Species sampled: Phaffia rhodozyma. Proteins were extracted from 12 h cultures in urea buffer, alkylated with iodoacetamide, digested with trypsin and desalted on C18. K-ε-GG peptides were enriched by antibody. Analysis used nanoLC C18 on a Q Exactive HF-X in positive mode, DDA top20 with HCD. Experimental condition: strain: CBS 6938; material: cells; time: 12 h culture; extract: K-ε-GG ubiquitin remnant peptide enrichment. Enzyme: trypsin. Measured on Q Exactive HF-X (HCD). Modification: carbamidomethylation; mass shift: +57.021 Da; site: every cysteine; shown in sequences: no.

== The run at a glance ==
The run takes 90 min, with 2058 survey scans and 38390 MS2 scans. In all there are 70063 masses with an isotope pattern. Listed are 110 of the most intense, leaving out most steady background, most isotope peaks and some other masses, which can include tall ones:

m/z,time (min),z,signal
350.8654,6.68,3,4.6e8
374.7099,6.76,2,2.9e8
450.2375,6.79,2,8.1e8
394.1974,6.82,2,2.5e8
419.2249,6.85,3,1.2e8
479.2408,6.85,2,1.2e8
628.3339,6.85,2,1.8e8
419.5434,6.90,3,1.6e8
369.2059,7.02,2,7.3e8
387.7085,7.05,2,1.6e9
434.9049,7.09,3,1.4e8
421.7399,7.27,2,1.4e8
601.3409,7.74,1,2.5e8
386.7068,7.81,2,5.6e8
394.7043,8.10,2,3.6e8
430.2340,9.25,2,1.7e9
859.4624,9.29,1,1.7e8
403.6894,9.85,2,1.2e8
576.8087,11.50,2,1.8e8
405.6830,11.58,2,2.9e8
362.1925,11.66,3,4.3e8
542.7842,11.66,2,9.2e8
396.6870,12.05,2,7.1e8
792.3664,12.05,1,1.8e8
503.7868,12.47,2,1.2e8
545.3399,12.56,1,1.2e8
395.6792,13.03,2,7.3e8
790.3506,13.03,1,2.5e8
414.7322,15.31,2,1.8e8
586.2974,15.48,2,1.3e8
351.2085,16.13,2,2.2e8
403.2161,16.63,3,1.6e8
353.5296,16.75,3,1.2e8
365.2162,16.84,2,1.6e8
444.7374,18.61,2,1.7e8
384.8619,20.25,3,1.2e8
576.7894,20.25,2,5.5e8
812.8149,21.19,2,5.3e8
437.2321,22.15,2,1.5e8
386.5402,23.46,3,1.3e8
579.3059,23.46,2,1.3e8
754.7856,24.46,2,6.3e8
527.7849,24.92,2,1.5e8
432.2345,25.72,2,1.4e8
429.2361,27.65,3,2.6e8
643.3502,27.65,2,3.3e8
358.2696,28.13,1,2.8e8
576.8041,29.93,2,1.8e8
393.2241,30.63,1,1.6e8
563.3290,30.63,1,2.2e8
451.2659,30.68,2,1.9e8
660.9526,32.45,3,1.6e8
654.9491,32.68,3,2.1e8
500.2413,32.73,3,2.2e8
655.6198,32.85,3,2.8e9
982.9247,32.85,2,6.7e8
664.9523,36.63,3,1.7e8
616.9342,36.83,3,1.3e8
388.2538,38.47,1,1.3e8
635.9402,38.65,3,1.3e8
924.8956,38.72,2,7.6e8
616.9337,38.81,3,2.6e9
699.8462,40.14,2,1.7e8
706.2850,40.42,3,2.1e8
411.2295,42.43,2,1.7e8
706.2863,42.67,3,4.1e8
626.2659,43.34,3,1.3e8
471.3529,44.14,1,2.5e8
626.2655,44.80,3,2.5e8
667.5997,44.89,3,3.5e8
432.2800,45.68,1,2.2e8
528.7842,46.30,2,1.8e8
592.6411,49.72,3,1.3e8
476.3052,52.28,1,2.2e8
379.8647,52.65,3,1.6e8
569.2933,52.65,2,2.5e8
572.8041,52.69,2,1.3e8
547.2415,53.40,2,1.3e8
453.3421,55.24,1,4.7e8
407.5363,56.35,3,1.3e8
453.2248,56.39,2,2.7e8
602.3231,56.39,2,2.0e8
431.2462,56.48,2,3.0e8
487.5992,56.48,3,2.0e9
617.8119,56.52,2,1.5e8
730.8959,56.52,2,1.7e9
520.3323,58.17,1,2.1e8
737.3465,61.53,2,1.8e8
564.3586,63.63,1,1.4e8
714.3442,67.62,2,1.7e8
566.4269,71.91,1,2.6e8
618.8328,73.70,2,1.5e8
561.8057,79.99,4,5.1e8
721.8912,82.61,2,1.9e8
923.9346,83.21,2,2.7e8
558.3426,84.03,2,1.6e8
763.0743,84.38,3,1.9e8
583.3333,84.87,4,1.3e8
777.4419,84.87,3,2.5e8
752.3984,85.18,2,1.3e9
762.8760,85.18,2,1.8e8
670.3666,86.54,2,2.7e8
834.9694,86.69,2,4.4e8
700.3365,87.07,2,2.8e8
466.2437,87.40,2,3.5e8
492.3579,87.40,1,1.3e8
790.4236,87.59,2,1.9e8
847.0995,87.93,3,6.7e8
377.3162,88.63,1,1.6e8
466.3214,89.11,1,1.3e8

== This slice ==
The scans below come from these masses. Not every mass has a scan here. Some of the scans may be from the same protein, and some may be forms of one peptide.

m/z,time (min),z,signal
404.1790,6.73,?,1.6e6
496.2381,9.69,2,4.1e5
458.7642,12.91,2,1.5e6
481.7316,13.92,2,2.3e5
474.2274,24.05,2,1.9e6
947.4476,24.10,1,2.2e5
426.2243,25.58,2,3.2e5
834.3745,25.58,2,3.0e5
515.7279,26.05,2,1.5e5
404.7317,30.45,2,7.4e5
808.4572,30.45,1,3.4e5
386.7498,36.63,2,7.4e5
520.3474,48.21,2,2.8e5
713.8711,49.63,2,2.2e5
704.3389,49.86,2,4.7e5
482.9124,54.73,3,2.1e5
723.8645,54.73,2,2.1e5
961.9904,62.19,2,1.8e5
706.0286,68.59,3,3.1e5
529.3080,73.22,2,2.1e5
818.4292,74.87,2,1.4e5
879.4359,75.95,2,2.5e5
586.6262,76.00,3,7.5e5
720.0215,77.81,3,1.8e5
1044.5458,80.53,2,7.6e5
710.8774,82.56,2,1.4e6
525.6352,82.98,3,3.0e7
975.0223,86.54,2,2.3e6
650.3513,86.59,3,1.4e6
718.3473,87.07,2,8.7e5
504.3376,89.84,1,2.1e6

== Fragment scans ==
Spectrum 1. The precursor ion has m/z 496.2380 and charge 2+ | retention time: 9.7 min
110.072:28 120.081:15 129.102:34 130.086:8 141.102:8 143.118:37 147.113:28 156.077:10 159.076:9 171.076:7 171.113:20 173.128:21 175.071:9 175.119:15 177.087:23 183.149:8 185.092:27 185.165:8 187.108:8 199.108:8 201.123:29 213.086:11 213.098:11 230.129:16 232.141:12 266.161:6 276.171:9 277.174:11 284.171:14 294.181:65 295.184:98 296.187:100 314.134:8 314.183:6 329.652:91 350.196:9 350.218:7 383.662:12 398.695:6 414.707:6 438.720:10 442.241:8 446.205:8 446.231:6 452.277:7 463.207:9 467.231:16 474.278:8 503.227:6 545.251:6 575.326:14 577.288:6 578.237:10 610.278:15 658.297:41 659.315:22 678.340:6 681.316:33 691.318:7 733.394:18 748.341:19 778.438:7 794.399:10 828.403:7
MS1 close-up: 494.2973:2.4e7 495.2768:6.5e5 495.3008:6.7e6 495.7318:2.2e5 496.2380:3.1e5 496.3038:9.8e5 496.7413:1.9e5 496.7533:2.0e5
Peak identities: 177.09 -> y2+ +SA | 577.29 -> y5+ +K[+114.0429]AS | 678.34 -> y6+ +T | 438.72 -> y8++ +PT | 213.09 -> b2+ +DP | 314.13 -> b3+ +T | 159.08 -> y2-H2O+ | 185.09 -> a2+
Ranked matches: {"DPTTK[+114.0429]ASSA": "probable"}
Source protein: GNAT domain (A0A0F7SEU1, Phaffia rhodozyma)

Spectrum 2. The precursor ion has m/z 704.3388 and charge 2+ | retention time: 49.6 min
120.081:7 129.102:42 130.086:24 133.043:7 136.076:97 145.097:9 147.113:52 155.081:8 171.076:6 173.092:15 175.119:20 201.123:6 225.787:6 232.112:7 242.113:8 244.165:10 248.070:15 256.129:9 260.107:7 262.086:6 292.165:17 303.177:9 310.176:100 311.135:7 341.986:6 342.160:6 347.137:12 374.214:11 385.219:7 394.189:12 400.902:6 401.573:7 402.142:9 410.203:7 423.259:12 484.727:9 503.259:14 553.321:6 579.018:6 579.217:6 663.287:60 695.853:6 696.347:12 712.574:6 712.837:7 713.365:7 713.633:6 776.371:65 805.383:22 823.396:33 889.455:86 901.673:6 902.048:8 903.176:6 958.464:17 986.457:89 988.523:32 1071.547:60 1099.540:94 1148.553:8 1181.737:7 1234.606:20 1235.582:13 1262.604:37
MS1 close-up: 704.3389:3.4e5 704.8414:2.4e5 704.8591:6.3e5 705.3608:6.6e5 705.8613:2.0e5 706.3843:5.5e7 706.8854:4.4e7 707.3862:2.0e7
Peak identities: 175.12 -> y1+ +R | 303.18 -> y2+ +Q | 374.21 -> y3+ +A | 503.26 -> y4+ +E | 663.29 -> y5+ +C | 776.37 -> y6+ +I | 889.46 -> y7+ +L | 988.52 -> y8+ +V | 1148.55 -> y9+ +C | 1235.58 -> y10+ +S | 173.09 -> b2+ +AT | 155.08 -> b2-H2O+ | 242.11 -> b3-H2O+ | 402.14 -> b4-H2O+ | 145.10 -> a2+ | 347.14 -> SCV internal | 133.04 -> imm C(cam)
Ranked matches: {"ATSCVLICEAQR": "secure"}
Source protein: H/ACA ribonucleoprotein complex subunit 2 (A0A0F7SVB3, Phaffia rhodozyma)

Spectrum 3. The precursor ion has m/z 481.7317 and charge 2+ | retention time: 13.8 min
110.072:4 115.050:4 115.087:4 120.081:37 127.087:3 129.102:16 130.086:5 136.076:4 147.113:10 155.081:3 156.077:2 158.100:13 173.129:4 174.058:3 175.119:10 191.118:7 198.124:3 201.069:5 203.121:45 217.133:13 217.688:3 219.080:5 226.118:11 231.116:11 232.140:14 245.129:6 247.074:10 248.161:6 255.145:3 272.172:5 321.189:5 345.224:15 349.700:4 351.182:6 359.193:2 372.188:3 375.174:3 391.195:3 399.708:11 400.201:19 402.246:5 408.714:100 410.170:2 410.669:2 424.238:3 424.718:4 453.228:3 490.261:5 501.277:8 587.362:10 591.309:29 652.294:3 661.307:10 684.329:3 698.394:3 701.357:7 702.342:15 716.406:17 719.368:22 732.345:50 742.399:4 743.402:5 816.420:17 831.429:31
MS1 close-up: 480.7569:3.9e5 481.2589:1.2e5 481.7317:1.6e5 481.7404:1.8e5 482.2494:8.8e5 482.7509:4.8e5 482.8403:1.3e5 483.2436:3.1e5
Peak identities: 175.12 -> y1+ +R | 272.17 -> y2+ +P | 501.28 -> y4+ +TQ | 661.31 -> y5+ +C | 732.35 -> y6+ +A | 231.12 -> b2+ +MV | 255.15 -> y2-NH3+ | 203.12 -> a2+
Ranked matches: {"MVACTQPR": "secure"}
Source protein: RNA helicase (A0A0F7SK63, Phaffia rhodozyma)

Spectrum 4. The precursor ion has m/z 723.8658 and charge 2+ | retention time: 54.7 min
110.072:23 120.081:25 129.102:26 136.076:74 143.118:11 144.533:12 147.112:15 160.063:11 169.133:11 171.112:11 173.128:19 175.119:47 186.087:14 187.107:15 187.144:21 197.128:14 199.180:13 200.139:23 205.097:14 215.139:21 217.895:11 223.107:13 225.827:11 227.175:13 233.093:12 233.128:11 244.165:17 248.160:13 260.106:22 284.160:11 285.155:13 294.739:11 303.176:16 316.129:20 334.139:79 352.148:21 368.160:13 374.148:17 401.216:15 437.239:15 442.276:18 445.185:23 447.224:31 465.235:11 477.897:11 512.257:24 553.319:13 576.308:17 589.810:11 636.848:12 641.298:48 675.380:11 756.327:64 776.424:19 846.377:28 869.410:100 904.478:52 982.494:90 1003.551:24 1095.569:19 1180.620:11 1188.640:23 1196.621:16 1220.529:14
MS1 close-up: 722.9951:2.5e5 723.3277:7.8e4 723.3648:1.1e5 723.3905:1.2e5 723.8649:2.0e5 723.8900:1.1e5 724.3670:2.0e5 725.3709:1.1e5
Peak identities: 175.12 -> y1+ +R | 512.26 -> y4+ +AHE | 641.30 -> y5+ +E | 756.33 -> y6+ +D | 869.41 -> y7+ +L | 982.49 -> y8+ +I | 1095.57 -> y9+ +I | 1196.62 -> y10+ +T | 352.15 -> b3+ +YST | 465.24 -> b4+ +I | 589.81 -> y10-H2O++ | 233.09 -> b2-H2O+ | 334.14 -> b3-H2O+ | 447.22 -> b4-H2O+ | 223.11 -> a2+ | 437.24 -> a4+ | 187.14 -> TI-CO internal | 197.13 -> TI-H2O internal | 199.18 -> II-CO internal | 215.14 -> TI internal | 227.18 -> II internal | 110.07 -> imm H | 136.08 -> imm Y
Ranked matches: {"YSTIILDEAHER": "secure"}
Source protein: RNA helicase (A0A0F7SK63, Phaffia rhodozyma)

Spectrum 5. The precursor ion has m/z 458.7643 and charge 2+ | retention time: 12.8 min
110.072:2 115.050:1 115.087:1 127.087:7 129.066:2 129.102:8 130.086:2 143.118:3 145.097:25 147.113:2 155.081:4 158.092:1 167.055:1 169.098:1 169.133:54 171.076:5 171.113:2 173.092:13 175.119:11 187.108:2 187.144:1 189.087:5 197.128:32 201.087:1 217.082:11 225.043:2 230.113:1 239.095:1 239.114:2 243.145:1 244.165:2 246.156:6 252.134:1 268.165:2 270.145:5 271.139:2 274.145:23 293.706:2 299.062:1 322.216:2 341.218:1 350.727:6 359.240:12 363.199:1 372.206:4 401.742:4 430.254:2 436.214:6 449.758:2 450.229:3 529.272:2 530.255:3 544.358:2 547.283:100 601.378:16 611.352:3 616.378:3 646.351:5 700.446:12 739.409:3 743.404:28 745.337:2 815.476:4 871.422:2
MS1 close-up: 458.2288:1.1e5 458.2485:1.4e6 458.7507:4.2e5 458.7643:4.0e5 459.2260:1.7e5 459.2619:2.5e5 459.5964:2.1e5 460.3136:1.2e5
Peak identities: 175.12 -> y1+ +R | 246.16 -> y2+ +A | 359.24 -> y3+ +I | 601.38 -> y4+ +K[+114.0429] | 700.45 -> y5+ +V | 350.73 -> y5++ | 815.48 -> y6+ +D | 217.08 -> b2+ +TD | 158.09 -> y1-NH3+ | 363.20 -> b6-NH3++ | 189.09 -> a2+ | 449.76 -> precursor-H2O++
Ranked matches: {"TDVK[+114.0429]IAR": "secure"}
Source protein: RNA helicase (A0A0F7SK63, Phaffia rhodozyma)
Likely interfering peptide: TAPVPSSTR, charge 2, m/z 458.25; its peaks: 173.09 -> b2+ | 270.15 -> b3+ | 450.23 -> y4+ | 547.28 -> y5+ | 646.35 -> y6+ | 743.40 -> y7+

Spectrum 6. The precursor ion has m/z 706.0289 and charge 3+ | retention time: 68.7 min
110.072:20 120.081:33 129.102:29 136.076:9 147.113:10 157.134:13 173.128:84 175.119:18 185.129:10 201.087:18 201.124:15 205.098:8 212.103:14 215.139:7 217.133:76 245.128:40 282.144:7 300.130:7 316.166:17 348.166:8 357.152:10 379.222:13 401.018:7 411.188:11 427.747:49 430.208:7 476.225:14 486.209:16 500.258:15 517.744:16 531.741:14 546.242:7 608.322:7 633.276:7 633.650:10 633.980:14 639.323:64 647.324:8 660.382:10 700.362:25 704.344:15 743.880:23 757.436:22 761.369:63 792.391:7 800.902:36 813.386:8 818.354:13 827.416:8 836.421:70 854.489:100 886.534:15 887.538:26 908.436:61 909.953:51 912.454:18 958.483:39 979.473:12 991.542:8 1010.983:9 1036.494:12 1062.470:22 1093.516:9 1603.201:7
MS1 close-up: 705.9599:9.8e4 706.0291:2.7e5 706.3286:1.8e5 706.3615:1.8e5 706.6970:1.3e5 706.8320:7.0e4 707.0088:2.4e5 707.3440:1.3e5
Peak identities: 175.12 -> y1+ +R | 660.38 -> y5+ | 757.44 -> y6+ +P | 379.22 -> y6++ | 854.49 -> y7+ +P | 427.75 -> y7++ | 991.54 -> y8+ +H | 608.32 -> y10++ +HS | 700.36 -> y12++ +PS | 743.88 -> y13++ +S | 800.90 -> y14++ +N | 836.42 -> y15++ +A | 909.95 -> y16++ +F | 958.48 -> y17++ +P | 639.32 -> y17+++ | 201.12 -> b2+ +SL | 792.39 -> y14-NH3++ | 827.42 -> y15-H2O++ | 173.13 -> a2+ | 217.13 -> PF-CO internal | 245.13 -> PF internal | 316.17 -> PFA internal | 430.21 -> PFAN internal | 546.24 -> PSHSH internal | 110.07 -> imm H | 120.08 -> imm F
Ranked matches: {"SLPFANSPSHSHPPPFLQR": "secure"}
Source protein: Uncharacterized conserved protein (A0A0F7SRU9, Phaffia rhodozyma)

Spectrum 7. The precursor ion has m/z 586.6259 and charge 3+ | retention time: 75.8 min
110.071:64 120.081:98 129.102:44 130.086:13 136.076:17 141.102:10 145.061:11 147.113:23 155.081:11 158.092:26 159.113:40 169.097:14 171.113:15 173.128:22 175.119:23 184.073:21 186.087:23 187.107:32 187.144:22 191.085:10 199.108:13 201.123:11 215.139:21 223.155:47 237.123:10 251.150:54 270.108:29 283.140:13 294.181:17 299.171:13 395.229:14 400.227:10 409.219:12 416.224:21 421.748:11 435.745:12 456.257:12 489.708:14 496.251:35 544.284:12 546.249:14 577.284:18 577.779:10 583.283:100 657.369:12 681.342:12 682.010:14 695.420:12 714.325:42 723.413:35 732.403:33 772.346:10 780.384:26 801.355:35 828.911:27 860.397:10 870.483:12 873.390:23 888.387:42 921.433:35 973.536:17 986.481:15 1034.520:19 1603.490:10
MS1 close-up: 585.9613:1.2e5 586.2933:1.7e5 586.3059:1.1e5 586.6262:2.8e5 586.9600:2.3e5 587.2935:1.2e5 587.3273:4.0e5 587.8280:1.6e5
Peak identities: 175.12 -> y1+ +R | 409.22 -> y3+ +FS | 496.25 -> y4+ +S | 583.28 -> y5+ +S | 714.33 -> y6+ +M | 801.36 -> y7+ +S | 888.39 -> y8+ +S | 780.38 -> y14++ | 828.91 -> y15++ +P | 199.11 -> b2+ +TP | 456.26 -> b4+ +TR | 723.41 -> b7+ +PGL | 870.48 -> b8+ +F | 435.75 -> b8++ | 158.09 -> y1-NH3+ | 283.14 -> y5-H2O++ | 171.11 -> a2+ | 695.42 -> a7+ | 120.08 -> imm F
Ranked matches: {"TPTRPGLFSSMSSFSR": "secure"}
Source protein: Uncharacterized conserved protein (A0A0F7SRU9, Phaffia rhodozyma)

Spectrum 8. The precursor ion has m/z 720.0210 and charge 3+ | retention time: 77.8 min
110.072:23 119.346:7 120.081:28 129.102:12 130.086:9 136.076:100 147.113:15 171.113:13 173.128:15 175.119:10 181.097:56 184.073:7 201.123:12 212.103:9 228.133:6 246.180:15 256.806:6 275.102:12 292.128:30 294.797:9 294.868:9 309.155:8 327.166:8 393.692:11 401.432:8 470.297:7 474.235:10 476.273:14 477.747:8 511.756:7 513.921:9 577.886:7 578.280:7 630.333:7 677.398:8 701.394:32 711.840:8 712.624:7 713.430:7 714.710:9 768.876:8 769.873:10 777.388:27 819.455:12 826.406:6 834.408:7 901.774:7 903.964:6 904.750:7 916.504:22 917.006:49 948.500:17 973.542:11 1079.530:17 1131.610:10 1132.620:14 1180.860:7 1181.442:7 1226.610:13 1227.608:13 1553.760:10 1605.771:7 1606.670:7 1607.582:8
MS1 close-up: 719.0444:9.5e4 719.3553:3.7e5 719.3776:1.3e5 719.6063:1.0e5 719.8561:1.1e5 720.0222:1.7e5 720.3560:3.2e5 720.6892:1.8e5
Peak identities: 147.11 -> y1+ +K | 246.18 -> y2+ +V | 476.27 -> y4+ +TE | 819.46 -> y6+ +TK[+114.0429] | 948.50 -> y7+ +E | 1226.61 -> y9+ +FM | 292.13 -> b2+ +YQ | 129.10 -> y1-H2O+ | 130.09 -> y1-NH3+ | 275.10 -> b2-NH3+ | 474.24 -> b4-H2O+ | 1079.53 -> precursor++ | 309.16 -> PTQ-H2O internal | 327.17 -> PTQ internal | 120.08 -> imm F | 136.08 -> imm Y | 1227.61 -> y9+ M+1
Ranked matches: {"YQSLNPTQFMETK[+114.0429]TEVK": "secure"}
Source protein: non-specific serine/threonine protein kinase (A0A0F7SPV8, Phaffia rhodozyma)

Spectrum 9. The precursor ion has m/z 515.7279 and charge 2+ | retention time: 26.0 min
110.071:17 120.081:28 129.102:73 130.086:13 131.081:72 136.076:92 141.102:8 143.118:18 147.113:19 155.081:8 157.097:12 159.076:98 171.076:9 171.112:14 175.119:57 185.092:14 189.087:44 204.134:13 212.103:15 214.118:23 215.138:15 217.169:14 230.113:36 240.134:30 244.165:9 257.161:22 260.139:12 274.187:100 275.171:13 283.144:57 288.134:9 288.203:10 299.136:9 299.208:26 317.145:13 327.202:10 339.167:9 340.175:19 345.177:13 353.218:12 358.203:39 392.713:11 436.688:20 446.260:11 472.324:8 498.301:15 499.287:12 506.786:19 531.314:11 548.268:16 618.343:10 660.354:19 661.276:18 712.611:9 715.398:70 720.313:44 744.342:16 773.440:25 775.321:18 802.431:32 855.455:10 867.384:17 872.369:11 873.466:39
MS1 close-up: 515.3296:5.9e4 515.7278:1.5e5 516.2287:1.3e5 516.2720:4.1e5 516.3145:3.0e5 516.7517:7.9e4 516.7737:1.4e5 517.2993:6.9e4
Peak identities: 147.11 -> y1+ +K | 204.13 -> y2+ +G | 275.17 -> y3+ +A | 548.27 -> y6+ +GTD | 720.31 -> y8+ +GD | 867.38 -> y9+ +F | 129.10 -> y1-H2O+ | 130.09 -> y1-NH3+ | 257.16 -> y3-H2O+ | 283.14 -> a2+ | 120.08 -> imm F | 136.08 -> imm Y
Ranked matches: {"YFGDGTDAGK": "secure"}
Source protein: RNA helicase (A0A0F7SK63, Phaffia rhodozyma)

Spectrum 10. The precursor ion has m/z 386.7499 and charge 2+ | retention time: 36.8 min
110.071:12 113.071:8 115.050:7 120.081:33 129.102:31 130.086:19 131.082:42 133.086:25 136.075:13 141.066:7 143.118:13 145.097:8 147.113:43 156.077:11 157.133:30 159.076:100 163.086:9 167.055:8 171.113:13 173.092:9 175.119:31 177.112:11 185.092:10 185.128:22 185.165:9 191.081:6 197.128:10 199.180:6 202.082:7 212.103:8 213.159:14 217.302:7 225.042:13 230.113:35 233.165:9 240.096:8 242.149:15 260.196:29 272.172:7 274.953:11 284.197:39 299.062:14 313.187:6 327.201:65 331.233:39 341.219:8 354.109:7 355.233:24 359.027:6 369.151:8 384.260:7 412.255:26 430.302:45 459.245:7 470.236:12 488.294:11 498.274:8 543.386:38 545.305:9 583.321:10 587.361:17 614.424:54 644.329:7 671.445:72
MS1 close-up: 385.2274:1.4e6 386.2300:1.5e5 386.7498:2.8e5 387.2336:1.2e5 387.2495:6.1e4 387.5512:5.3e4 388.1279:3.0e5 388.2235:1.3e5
Peak identities: 147.11 -> y1+ +K | 260.20 -> y2+ +I | 331.23 -> y3+ +A | 430.30 -> y4+ +V | 543.39 -> y5+ +L | 614.42 -> y6+ +A | 671.45 -> y7+ +G | 159.08 -> b2+ +TG | 230.11 -> b3+ +A | 129.10 -> y1-H2O+ | 130.09 -> y1-NH3+ | 141.07 -> b2-H2O+ | 212.10 -> b3-H2O+ | 131.08 -> a2+ | 143.12 -> VA-CO internal | 157.13 -> AL-CO internal | 171.11 -> VA internal | 185.13 -> AL internal | 185.17 -> LV-CO internal | 213.16 -> LV internal | 242.15 -> GAL internal | 284.20 -> ALV internal | 341.22 -> GALV internal | 355.23 -> ALVA internal
Ranked matches: {"TGALVAIK": "secure"}
Source protein: non-specific serine/threonine protein kinase (A0A0F7SPV8, Phaffia rhodozyma)

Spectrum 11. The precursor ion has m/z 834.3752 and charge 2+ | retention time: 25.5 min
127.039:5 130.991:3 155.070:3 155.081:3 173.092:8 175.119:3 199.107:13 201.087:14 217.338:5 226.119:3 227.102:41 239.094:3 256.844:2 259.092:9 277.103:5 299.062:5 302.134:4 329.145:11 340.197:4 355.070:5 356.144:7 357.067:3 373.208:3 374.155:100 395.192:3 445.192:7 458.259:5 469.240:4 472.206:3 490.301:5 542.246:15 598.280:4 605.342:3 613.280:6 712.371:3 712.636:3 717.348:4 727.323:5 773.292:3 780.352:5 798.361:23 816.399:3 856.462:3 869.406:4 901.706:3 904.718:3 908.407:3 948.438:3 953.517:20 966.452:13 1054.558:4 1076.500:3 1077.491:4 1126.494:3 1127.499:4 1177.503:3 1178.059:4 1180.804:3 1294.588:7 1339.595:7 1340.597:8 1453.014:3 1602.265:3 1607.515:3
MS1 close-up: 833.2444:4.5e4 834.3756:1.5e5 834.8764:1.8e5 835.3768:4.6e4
Peak identities: 277.10 -> y2+ +EE | 374.16 -> y3+ +P | 445.19 -> y4+ +A | 542.25 -> y5+ +P | 613.28 -> y6+ +A | 1339.60 -> y11+ | 201.09 -> b2+ +AE | 329.15 -> b3+ +Q | 1126.49 -> b9+ | 1294.59 -> b11+ +PA | 259.09 -> y2-H2O+ | 356.14 -> y3-H2O+ | 780.35 -> b6-NH3+ | 908.41 -> b7-H2O+ | 173.09 -> a2+ | 199.11 -> PE-CO internal | 226.12 -> QP internal | 227.10 -> PE internal | 340.20 -> PK[+114.0429] internal | 395.19 -> PAPE internal | 469.24 -> PK[+114.0429]E internal | 598.28 -> PK[+114.0429]EE internal | 727.32 -> PK[+114.0429]EEE internal | 798.36 -> PK[+114.0429]EEEA internal | 1127.50 -> b9+ M+1 | 1340.60 -> y11+ M+1
Ranked matches: {"AEQPK[+114.0429]EEEAPAPEE": "secure"}
Source protein: 14-3-3 protein (A0A0F7SL21, Phaffia rhodozyma)

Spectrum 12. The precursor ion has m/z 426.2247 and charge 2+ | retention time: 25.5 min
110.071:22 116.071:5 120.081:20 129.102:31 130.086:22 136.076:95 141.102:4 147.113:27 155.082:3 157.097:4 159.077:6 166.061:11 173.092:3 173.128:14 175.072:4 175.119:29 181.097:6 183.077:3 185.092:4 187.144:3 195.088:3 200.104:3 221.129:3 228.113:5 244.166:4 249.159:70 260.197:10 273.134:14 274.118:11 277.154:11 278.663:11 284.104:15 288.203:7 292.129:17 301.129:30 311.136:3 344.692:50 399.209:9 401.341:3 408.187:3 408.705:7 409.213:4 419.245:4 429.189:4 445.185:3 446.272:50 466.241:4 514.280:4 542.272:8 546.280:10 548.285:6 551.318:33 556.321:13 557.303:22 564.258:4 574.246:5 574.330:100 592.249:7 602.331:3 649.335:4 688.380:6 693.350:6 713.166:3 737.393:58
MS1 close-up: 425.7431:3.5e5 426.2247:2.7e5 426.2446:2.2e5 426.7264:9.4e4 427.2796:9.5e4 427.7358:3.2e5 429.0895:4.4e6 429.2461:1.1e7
Peak identities: 147.11 -> y1+ +K | 260.20 -> y2+ +L | 551.32 -> y5+ +GSF | 688.38 -> y6+ +H | 344.69 -> y6++ | 301.13 -> b2+ +YH | 445.19 -> b4+ +GS | 592.25 -> b5+ +F | 129.10 -> y1-H2O+ | 130.09 -> y1-NH3+ | 574.25 -> b5-H2O+ | 273.13 -> a2+ | 564.26 -> a5+ | 274.12 -> GSF-H2O internal | 292.13 -> GSF internal | 429.19 -> HGSF internal | 110.07 -> imm H | 120.08 -> imm F | 136.08 -> imm Y
Ranked matches: {"YHGSFLK": "secure"}
Source protein: non-specific serine/threonine protein kinase (A0A0F7SPV8, Phaffia rhodozyma)

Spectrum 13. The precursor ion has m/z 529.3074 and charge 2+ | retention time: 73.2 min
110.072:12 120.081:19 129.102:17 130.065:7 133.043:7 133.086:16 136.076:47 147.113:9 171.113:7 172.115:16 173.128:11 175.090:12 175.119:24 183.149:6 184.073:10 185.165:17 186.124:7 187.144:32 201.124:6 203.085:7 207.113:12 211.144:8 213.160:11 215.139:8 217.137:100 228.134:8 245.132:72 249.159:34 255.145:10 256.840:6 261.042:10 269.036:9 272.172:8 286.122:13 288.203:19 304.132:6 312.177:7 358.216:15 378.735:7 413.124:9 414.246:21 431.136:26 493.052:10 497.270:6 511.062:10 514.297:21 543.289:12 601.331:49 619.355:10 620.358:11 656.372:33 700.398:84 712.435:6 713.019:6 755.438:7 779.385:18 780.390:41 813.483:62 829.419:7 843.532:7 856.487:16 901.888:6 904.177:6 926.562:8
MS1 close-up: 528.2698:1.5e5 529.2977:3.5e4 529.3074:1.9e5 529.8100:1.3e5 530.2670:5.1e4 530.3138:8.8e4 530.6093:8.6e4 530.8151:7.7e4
Peak identities: 175.12 -> y1+ +R | 288.20 -> y2+ +L | 514.30 -> y4+ +PE | 601.33 -> y5+ +S | 700.40 -> y6+ +V | 813.48 -> y7+ +I | 926.56 -> y8+ +L | 245.13 -> b2+ +ML | 358.22 -> b3+ +I | 497.27 -> y4-NH3+ | 217.14 -> a2+ | 185.17 -> IV-CO internal | 213.16 -> IV internal
Ranked matches: {"MLIVSPELR": "secure"}
Source protein: RNA helicase (A0A0F7SK63, Phaffia rhodozyma)

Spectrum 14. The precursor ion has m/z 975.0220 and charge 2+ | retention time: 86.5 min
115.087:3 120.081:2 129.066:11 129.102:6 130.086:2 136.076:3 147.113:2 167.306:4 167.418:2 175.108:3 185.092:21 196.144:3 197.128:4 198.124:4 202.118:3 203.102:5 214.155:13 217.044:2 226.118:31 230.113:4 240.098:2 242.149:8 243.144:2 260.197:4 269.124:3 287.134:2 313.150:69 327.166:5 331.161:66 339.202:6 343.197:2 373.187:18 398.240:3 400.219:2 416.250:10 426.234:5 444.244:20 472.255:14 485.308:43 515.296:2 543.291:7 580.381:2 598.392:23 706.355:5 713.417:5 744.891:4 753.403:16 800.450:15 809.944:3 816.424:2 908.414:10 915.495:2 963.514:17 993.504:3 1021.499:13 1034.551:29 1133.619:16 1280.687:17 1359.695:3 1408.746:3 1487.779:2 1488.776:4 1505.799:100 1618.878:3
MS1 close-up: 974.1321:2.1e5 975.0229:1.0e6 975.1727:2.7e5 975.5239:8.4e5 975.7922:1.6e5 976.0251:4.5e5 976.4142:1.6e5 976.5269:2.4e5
Peak identities: 147.11 -> y1+ +K | 260.20 -> y2+ +L | 485.31 -> y4+ +PQ | 598.39 -> y5+ +L | 713.42 -> y6+ +D | 800.45 -> y7+ +S | 963.51 -> y8+ +Y | 1034.55 -> y9+ +A | 1133.62 -> y10+ +V | 1280.69 -> y11+ +F | 1408.75 -> y12+ +Q | 1505.80 -> y13+ +P | 753.40 -> y13++ | 1618.88 -> y14+ +I | 809.94 -> y14++ | 203.10 -> b2+ +TT | 331.16 -> b3+ +Q | 444.24 -> b4+ +I | 816.42 -> b7+ +PQF | 915.50 -> b8+ +V | 129.10 -> y1-H2O+ | 130.09 -> y1-NH3+ | 1487.78 -> y13-H2O+ | 1488.78 -> y13-NH3+ | 744.89 -> y13-NH3++ | 185.09 -> b2-H2O+ | 313.15 -> b3-H2O+ | 426.23 -> b4-H2O+ | 175.11 -> a2+ | 416.25 -> a4+ | 198.12 -> PQ-CO internal | 202.12 -> TQ-CO internal | 214.16 -> QI-CO internal | 226.12 -> PQ internal | 230.11 -> TQ internal | 242.15 -> QI internal | 339.20 -> QIP internal | 343.20 -> TQI internal | 373.19 -> PQF internal | 472.26 -> PQFV internal | 543.29 -> PQFVA internal | 706.36 -> PQFVAY internal | 120.08 -> imm F | 136.08 -> imm Y
Ranked matches: {"TTQIPQFVAYSDLPQLK": "secure"}
Source protein: RNA helicase (A0A0F7SK63, Phaffia rhodozyma)

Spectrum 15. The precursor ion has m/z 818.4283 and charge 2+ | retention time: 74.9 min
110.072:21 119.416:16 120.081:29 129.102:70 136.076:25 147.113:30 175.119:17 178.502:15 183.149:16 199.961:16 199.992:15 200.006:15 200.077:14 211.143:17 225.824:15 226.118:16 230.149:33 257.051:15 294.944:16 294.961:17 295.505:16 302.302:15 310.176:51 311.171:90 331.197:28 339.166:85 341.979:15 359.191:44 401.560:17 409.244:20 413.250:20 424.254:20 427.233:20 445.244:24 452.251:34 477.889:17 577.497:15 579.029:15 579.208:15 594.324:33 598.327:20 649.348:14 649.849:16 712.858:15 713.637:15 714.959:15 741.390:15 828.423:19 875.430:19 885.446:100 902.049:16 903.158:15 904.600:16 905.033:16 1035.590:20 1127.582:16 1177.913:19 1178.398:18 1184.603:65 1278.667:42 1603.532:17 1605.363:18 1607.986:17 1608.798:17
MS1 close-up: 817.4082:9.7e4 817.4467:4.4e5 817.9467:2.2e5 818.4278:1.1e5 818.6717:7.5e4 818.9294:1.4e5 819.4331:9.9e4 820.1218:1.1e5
Peak identities: 147.11 -> y1+ +K | 310.18 -> y2+ +Y | 409.24 -> y3+ +V | 594.32 -> y5+ +GQ | 741.39 -> y6+ +F | 828.42 -> y7+ +S | 885.45 -> y8+ +G | 1127.58 -> y9+ +K[+114.0429] | 1184.60 -> y10+ +G | 649.35 -> y11++ +I | 339.17 -> b3+ +[-17.0265]-QNI | 452.25 -> b4+ +I | 129.10 -> y1-H2O+ | 311.17 -> a3+ | 424.25 -> a4+ | 413.25 -> IGK[+114.0429] internal | 120.08 -> imm F | 136.08 -> imm Y | 649.85 -> y11++ M+1
Ranked matches: {"[-17.0265]-QNIIGK[+114.0429]GSFGQVYK": "secure"}
Source protein: non-specific serine/threonine protein kinase (A0A0F7SPV8, Phaffia rhodozyma)

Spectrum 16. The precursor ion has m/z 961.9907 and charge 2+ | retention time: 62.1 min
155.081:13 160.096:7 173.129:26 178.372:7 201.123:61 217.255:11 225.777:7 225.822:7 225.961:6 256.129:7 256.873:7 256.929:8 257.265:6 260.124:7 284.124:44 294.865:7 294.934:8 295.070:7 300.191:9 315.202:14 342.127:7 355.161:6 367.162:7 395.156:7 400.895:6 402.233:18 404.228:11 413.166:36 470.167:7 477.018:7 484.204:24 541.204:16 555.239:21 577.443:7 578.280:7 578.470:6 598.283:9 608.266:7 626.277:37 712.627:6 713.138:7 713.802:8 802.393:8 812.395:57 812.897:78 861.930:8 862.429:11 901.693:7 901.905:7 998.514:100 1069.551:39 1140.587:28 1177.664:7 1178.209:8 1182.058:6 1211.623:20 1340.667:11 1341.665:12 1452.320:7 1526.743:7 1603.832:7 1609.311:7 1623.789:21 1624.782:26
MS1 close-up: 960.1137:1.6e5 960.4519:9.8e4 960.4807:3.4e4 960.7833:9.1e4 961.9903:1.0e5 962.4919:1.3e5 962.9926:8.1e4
Peak identities: 315.20 -> y3+ +PAK | 402.23 -> y4+ +S | 802.39 -> y8+ | 998.51 -> y10+ +PV | 1069.55 -> y11+ +A | 1140.59 -> y12+ +A | 1211.62 -> y13+ +A | 1340.67 -> y14+ +E | 1526.74 -> y16+ +GE | 1623.79 -> y17+ +P | 812.40 -> y17++ | 861.93 -> y18++ +V | 201.12 -> b2+ +SI | 300.19 -> b3+ +V | 173.13 -> a2+ | 155.08 -> PG internal | 256.13 -> SPA internal | 284.12 -> PGE internal | 413.17 -> PGEE internal | 484.20 -> PGEEA internal | 555.24 -> PGEEAA internal | 812.90 -> y17++ M+1 | 862.43 -> y18++ M+1 | 1341.67 -> y14+ M+1 | 1624.78 -> y17+ M+1
Ranked matches: {"SIVPGEEAAAPVAEAESPAK": "secure"}
Source protein: H/ACA ribonucleoprotein complex subunit 2 (A0A0F7SVB3, Phaffia rhodozyma)

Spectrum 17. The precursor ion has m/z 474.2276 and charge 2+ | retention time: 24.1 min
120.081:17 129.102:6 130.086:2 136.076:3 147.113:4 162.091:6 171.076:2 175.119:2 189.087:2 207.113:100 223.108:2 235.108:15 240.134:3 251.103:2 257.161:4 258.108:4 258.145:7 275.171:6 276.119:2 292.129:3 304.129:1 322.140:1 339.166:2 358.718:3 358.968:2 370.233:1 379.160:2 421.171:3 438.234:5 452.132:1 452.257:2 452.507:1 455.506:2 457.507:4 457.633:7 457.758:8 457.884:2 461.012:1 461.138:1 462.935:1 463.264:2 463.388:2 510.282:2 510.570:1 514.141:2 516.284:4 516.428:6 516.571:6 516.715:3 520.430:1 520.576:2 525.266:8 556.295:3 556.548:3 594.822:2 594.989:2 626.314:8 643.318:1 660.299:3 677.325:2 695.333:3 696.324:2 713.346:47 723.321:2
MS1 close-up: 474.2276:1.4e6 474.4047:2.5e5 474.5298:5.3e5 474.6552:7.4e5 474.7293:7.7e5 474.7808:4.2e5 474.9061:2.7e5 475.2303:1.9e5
Peak identities: 147.11 -> y1+ +K | 275.17 -> y2+ +Q | 438.23 -> y3+ +Y | 525.27 -> y4+ +S | 626.31 -> y5+ +T | 713.35 -> y6+ +S | 235.11 -> b2+ +SF | 322.14 -> b3+ +S | 129.10 -> y1-H2O+ | 130.09 -> y1-NH3+ | 257.16 -> y2-H2O+ | 258.15 -> y2-NH3+ | 695.33 -> y6-H2O+ | 696.32 -> y6-NH3+ | 304.13 -> b3-H2O+ | 207.11 -> a2+ | 171.08 -> ST-H2O internal | 189.09 -> ST internal | 223.11 -> SY-CO internal | 251.10 -> SY internal | 258.11 -> STS-H2O internal | 276.12 -> STS internal | 292.13 -> YQ internal | 379.16 -> SYQ internal | 120.08 -> imm F | 136.08 -> imm Y
Ranked matches: {"SFSTSYQK": "secure"}
Source protein: RNA helicase (A0A0F7SK63, Phaffia rhodozyma)

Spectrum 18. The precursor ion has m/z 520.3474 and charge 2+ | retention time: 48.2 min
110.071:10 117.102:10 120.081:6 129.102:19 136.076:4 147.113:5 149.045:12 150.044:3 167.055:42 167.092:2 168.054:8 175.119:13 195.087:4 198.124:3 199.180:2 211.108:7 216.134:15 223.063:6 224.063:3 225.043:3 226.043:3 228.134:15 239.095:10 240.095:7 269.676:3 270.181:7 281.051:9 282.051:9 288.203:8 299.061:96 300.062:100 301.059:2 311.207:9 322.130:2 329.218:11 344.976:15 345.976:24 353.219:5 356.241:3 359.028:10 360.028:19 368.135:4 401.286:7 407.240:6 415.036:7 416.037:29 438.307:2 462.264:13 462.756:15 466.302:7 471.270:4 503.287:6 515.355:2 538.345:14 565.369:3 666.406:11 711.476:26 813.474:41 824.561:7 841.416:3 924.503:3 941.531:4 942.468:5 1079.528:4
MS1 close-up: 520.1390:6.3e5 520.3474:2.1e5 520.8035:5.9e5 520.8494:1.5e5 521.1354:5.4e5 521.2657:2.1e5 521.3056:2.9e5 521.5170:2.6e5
Peak identities: 147.11 -> y1+ +K | 515.36 -> y5+ | 711.48 -> y7+ +PV | 356.24 -> y7++ | 824.56 -> y8+ +L | 216.13 -> b2+ +SK | 329.22 -> b3+ +L | 129.10 -> y1-H2O+ | 198.12 -> b2-H2O+ | 311.21 -> b3-H2O+
Ranked matches: {"SKLPVGVIVK": "probable"}
Source protein: Uncharacterized conserved protein (A0A0F7SL98, Phaffia rhodozyma)

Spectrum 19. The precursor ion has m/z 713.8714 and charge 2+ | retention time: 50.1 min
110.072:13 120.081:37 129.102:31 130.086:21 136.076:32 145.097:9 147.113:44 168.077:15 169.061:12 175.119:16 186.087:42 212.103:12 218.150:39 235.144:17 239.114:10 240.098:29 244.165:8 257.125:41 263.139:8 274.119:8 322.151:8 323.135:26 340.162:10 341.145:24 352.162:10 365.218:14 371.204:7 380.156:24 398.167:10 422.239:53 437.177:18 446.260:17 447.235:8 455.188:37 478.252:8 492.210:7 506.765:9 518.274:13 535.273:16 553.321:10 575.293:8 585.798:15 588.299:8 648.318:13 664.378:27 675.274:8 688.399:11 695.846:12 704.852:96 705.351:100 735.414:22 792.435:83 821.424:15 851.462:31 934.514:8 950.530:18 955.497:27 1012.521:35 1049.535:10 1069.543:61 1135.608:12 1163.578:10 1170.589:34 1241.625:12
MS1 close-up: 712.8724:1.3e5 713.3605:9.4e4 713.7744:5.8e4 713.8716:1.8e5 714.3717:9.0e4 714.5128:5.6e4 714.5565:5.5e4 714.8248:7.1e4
Peak identities: 147.11 -> y1+ +K | 446.26 -> y4+ +GIE | 688.40 -> y5+ +K[+114.0429] | 851.46 -> y6+ +Y | 950.53 -> y7+ +V | 1135.61 -> y9+ +GQ | 129.10 -> y1-H2O+ | 130.09 -> y1-NH3+ | 274.12 -> b3-H2O+ | 705.35 -> precursor-NH3++ | 120.08 -> imm F | 136.08 -> imm Y
Ranked matches: {"GSFGQVYK[+114.0429]GIEK": "secure"}
Source protein: non-specific serine/threonine protein kinase (A0A0F7SPV8, Phaffia rhodozyma)

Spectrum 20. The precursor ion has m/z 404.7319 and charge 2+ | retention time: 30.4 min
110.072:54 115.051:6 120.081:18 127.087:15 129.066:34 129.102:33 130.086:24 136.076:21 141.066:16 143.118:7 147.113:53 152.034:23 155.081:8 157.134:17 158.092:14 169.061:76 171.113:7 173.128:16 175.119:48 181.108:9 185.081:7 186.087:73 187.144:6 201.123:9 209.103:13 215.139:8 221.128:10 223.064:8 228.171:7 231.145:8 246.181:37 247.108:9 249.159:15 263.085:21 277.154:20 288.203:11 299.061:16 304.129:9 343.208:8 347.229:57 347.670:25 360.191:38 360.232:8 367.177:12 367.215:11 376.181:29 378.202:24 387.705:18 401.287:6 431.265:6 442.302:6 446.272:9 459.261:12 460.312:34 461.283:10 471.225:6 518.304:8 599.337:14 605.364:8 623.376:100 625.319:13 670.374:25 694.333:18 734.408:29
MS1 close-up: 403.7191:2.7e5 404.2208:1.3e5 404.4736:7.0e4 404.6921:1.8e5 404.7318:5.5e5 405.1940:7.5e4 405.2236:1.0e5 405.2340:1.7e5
Peak identities: 147.11 -> y1+ +K | 246.18 -> y2+ +V | 347.23 -> y3+ +T | 460.31 -> y4+ +L | 623.38 -> y5+ +Y | 186.09 -> b2+ +GQ | 129.10 -> y1-H2O+ | 130.09 -> y1-NH3+ | 228.17 -> y2-H2O+ | 442.30 -> y4-H2O+ | 605.36 -> y5-H2O+ | 734.41 -> y6-NH3+ | 367.22 -> y6-H2O++ | 169.06 -> b2-NH3+ | 158.09 -> a2+ | 173.13 -> TV-CO internal | 187.14 -> LT-CO internal | 201.12 -> TV internal | 215.14 -> LT internal | 249.16 -> YL-CO internal | 277.15 -> YL internal | 360.19 -> YLT-H2O internal | 378.20 -> YLT internal | 136.08 -> imm Y
Ranked matches: {"GQYLTVK": "secure"}
Source protein: RNA helicase (A0A0F7SK63, Phaffia rhodozyma)

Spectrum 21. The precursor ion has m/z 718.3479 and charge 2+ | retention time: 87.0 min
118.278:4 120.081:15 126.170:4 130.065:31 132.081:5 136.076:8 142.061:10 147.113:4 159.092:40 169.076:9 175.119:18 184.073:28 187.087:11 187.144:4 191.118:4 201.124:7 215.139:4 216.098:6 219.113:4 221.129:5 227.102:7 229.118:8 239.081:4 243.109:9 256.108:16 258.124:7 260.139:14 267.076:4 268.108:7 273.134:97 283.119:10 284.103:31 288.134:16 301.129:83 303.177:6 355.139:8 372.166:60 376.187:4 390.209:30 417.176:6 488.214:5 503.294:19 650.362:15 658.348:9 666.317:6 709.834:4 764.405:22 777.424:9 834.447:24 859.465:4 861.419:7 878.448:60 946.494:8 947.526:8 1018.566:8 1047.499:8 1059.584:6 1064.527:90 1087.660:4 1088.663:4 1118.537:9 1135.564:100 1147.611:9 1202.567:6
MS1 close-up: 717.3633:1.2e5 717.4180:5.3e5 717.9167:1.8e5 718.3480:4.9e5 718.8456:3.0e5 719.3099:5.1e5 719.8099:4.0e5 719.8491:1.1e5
Peak identities: 175.12 -> y1+ +R | 303.18 -> y2+ +Q | 390.21 -> y3+ +S | 503.29 -> y4+ +L | 650.36 -> y5+ +F | 764.41 -> y6+ +N | 878.45 -> y7+ +N | 1064.53 -> y8+ +W | 1135.56 -> y9+ +A | 301.13 -> b2+ +NW | 372.17 -> b3+ +A | 861.42 -> y7-NH3+ | 1047.50 -> y8-NH3+ | 1118.54 -> y9-NH3+ | 283.12 -> b2-H2O+ | 284.10 -> b2-NH3+ | 355.14 -> b3-NH3+ | 273.13 -> a2+ | 709.83 -> precursor-NH3++ | 201.12 -> LS internal | 216.10 -> SQ internal | 258.12 -> WA internal | 120.08 -> imm F | 159.09 -> imm W
Ranked matches: {"NWAWNNFLSQR": "secure"}
Source protein: RNA helicase (A0A0F7SK63, Phaffia rhodozyma)

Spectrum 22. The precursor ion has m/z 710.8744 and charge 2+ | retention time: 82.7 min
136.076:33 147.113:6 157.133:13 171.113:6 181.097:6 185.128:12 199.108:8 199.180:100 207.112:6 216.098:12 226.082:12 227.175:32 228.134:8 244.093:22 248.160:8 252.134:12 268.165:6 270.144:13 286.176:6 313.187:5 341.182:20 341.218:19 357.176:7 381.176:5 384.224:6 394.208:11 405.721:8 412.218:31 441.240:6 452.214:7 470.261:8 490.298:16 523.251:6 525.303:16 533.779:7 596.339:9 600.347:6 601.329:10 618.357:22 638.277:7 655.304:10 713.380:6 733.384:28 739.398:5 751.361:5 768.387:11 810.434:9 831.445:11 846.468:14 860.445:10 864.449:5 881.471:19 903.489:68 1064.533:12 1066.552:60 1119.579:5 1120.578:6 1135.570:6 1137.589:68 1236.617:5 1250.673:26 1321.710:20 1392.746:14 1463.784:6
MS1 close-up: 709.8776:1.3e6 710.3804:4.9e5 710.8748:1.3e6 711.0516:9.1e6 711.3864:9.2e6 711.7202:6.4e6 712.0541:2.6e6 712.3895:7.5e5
Peak identities: 147.11 -> y1+ +K | 713.38 -> y6+ | 860.45 -> y7+ +F | 1064.53 -> y9+ +GF | 1135.57 -> y10+ +A | 1236.62 -> y11+ +T | 185.13 -> b2+ +AL | 286.18 -> b3+ +T | 268.17 -> b3-H2O+ | 157.13 -> a2+
Ranked matches: {"ALTAGFFMQVAHK": "secure"}
Source protein: RNA helicase (A0A0F7SK63, Phaffia rhodozyma)

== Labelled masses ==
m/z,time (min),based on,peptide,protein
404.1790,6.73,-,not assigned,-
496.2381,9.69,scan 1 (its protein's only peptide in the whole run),DPTTK[+114.0429]ASSA,GNAT domain (A0A0F7SEU1) (rests on one peptide)
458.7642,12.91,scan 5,TDVK[+114.0429]IAR,RNA helicase (A0A0F7SK63)
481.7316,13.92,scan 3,MVACTQPR,RNA helicase (A0A0F7SK63)
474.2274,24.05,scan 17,SFSTSYQK,RNA helicase (A0A0F7SK63)
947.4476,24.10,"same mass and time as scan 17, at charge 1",SFSTSYQK,RNA helicase (A0A0F7SK63)
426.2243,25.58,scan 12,YHGSFLK,non-specific serine/threonine protein kinase (A0A0F7SPV8)
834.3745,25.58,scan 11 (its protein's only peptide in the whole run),AEQPK[+114.0429]EEEAPAPEE,14-3-3 protein (A0A0F7SL21) (rests on one peptide)
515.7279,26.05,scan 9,YFGDGTDAGK,RNA helicase (A0A0F7SK63)
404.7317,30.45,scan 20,GQYLTVK,RNA helicase (A0A0F7SK63)
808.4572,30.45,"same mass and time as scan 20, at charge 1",GQYLTVK,RNA helicase (A0A0F7SK63)
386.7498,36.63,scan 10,TGALVAIK,non-specific serine/threonine protein kinase (A0A0F7SPV8)
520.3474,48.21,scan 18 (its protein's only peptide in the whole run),SKLPVGVIVK,Uncharacterized conserved protein (A0A0F7SL98) (rests on one peptide)
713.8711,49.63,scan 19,GSFGQVYK[+114.0429]GIEK,non-specific serine/threonine protein kinase (A0A0F7SPV8)
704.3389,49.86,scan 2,ATSCVLICEAQR,H/ACA ribonucleoprotein complex subunit 2 (A0A0F7SVB3)
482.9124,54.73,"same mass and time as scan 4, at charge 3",YSTIILDEAHER,RNA helicase (A0A0F7SK63)
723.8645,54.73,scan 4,YSTIILDEAHER,RNA helicase (A0A0F7SK63)
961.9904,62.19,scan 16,SIVPGEEAAAPVAEAESPAK,H/ACA ribonucleoprotein complex subunit 2 (A0A0F7SVB3)
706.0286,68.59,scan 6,SLPFANSPSHSHPPPFLQR,Uncharacterized conserved protein (A0A0F7SRU9)
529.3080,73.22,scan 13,MLIVSPELR,RNA helicase (A0A0F7SK63)
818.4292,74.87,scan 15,[-17.0265]-QNIIGK[+114.0429]GSFGQVYK,non-specific serine/threonine protein kinase (A0A0F7SPV8)
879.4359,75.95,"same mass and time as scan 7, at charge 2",TPTRPGLFSSMSSFSR,Uncharacterized conserved protein (A0A0F7SRU9)
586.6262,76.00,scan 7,TPTRPGLFSSMSSFSR,Uncharacterized conserved protein (A0A0F7SRU9)
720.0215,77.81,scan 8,YQSLNPTQFMETK[+114.0429]TEVK,non-specific serine/threonine protein kinase (A0A0F7SPV8)
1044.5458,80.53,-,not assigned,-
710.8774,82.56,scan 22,ALTAGFFMQVAHK,RNA helicase (A0A0F7SK63)
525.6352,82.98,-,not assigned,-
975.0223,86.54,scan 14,TTQIPQFVAYSDLPQLK,RNA helicase (A0A0F7SK63)
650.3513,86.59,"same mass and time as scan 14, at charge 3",TTQIPQFVAYSDLPQLK,RNA helicase (A0A0F7SK63)
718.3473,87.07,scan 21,NWAWNNFLSQR,RNA helicase (A0A0F7SK63)
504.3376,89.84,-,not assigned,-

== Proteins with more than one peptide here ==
- Scans 2 and 16: 2 peptides of H/ACA ribonucleoprotein complex subunit 2 (A0A0F7SVB3, Phaffia rhodozyma). These scans cover residues 14-33 and 182-193 of its 230 residues.
- Scans 3, 4, 5, 9, 13, 14, 17, 20, 21 and 22: 10 peptides of RNA helicase (A0A0F7SK63, Phaffia rhodozyma). These scans cover residues 24-30, 44-51, 89-105, 108-115, 175-186, 224-233, 505-513, 573-583, 623-635 and 640-646 of its 741 residues.
- Scans 6 and 7: 2 peptides of Uncharacterized conserved protein (A0A0F7SRU9, Phaffia rhodozyma). These scans cover residues 341-356 and 396-414 of its 748 residues.
- Scans 8, 10, 12, 15 and 19: 5 peptides of non-specific serine/threonine protein kinase (A0A0F7SPV8, Phaffia rhodozyma). These scans cover residues 19-36, 38-45, 77-83 and 424-440 of its 593 residues.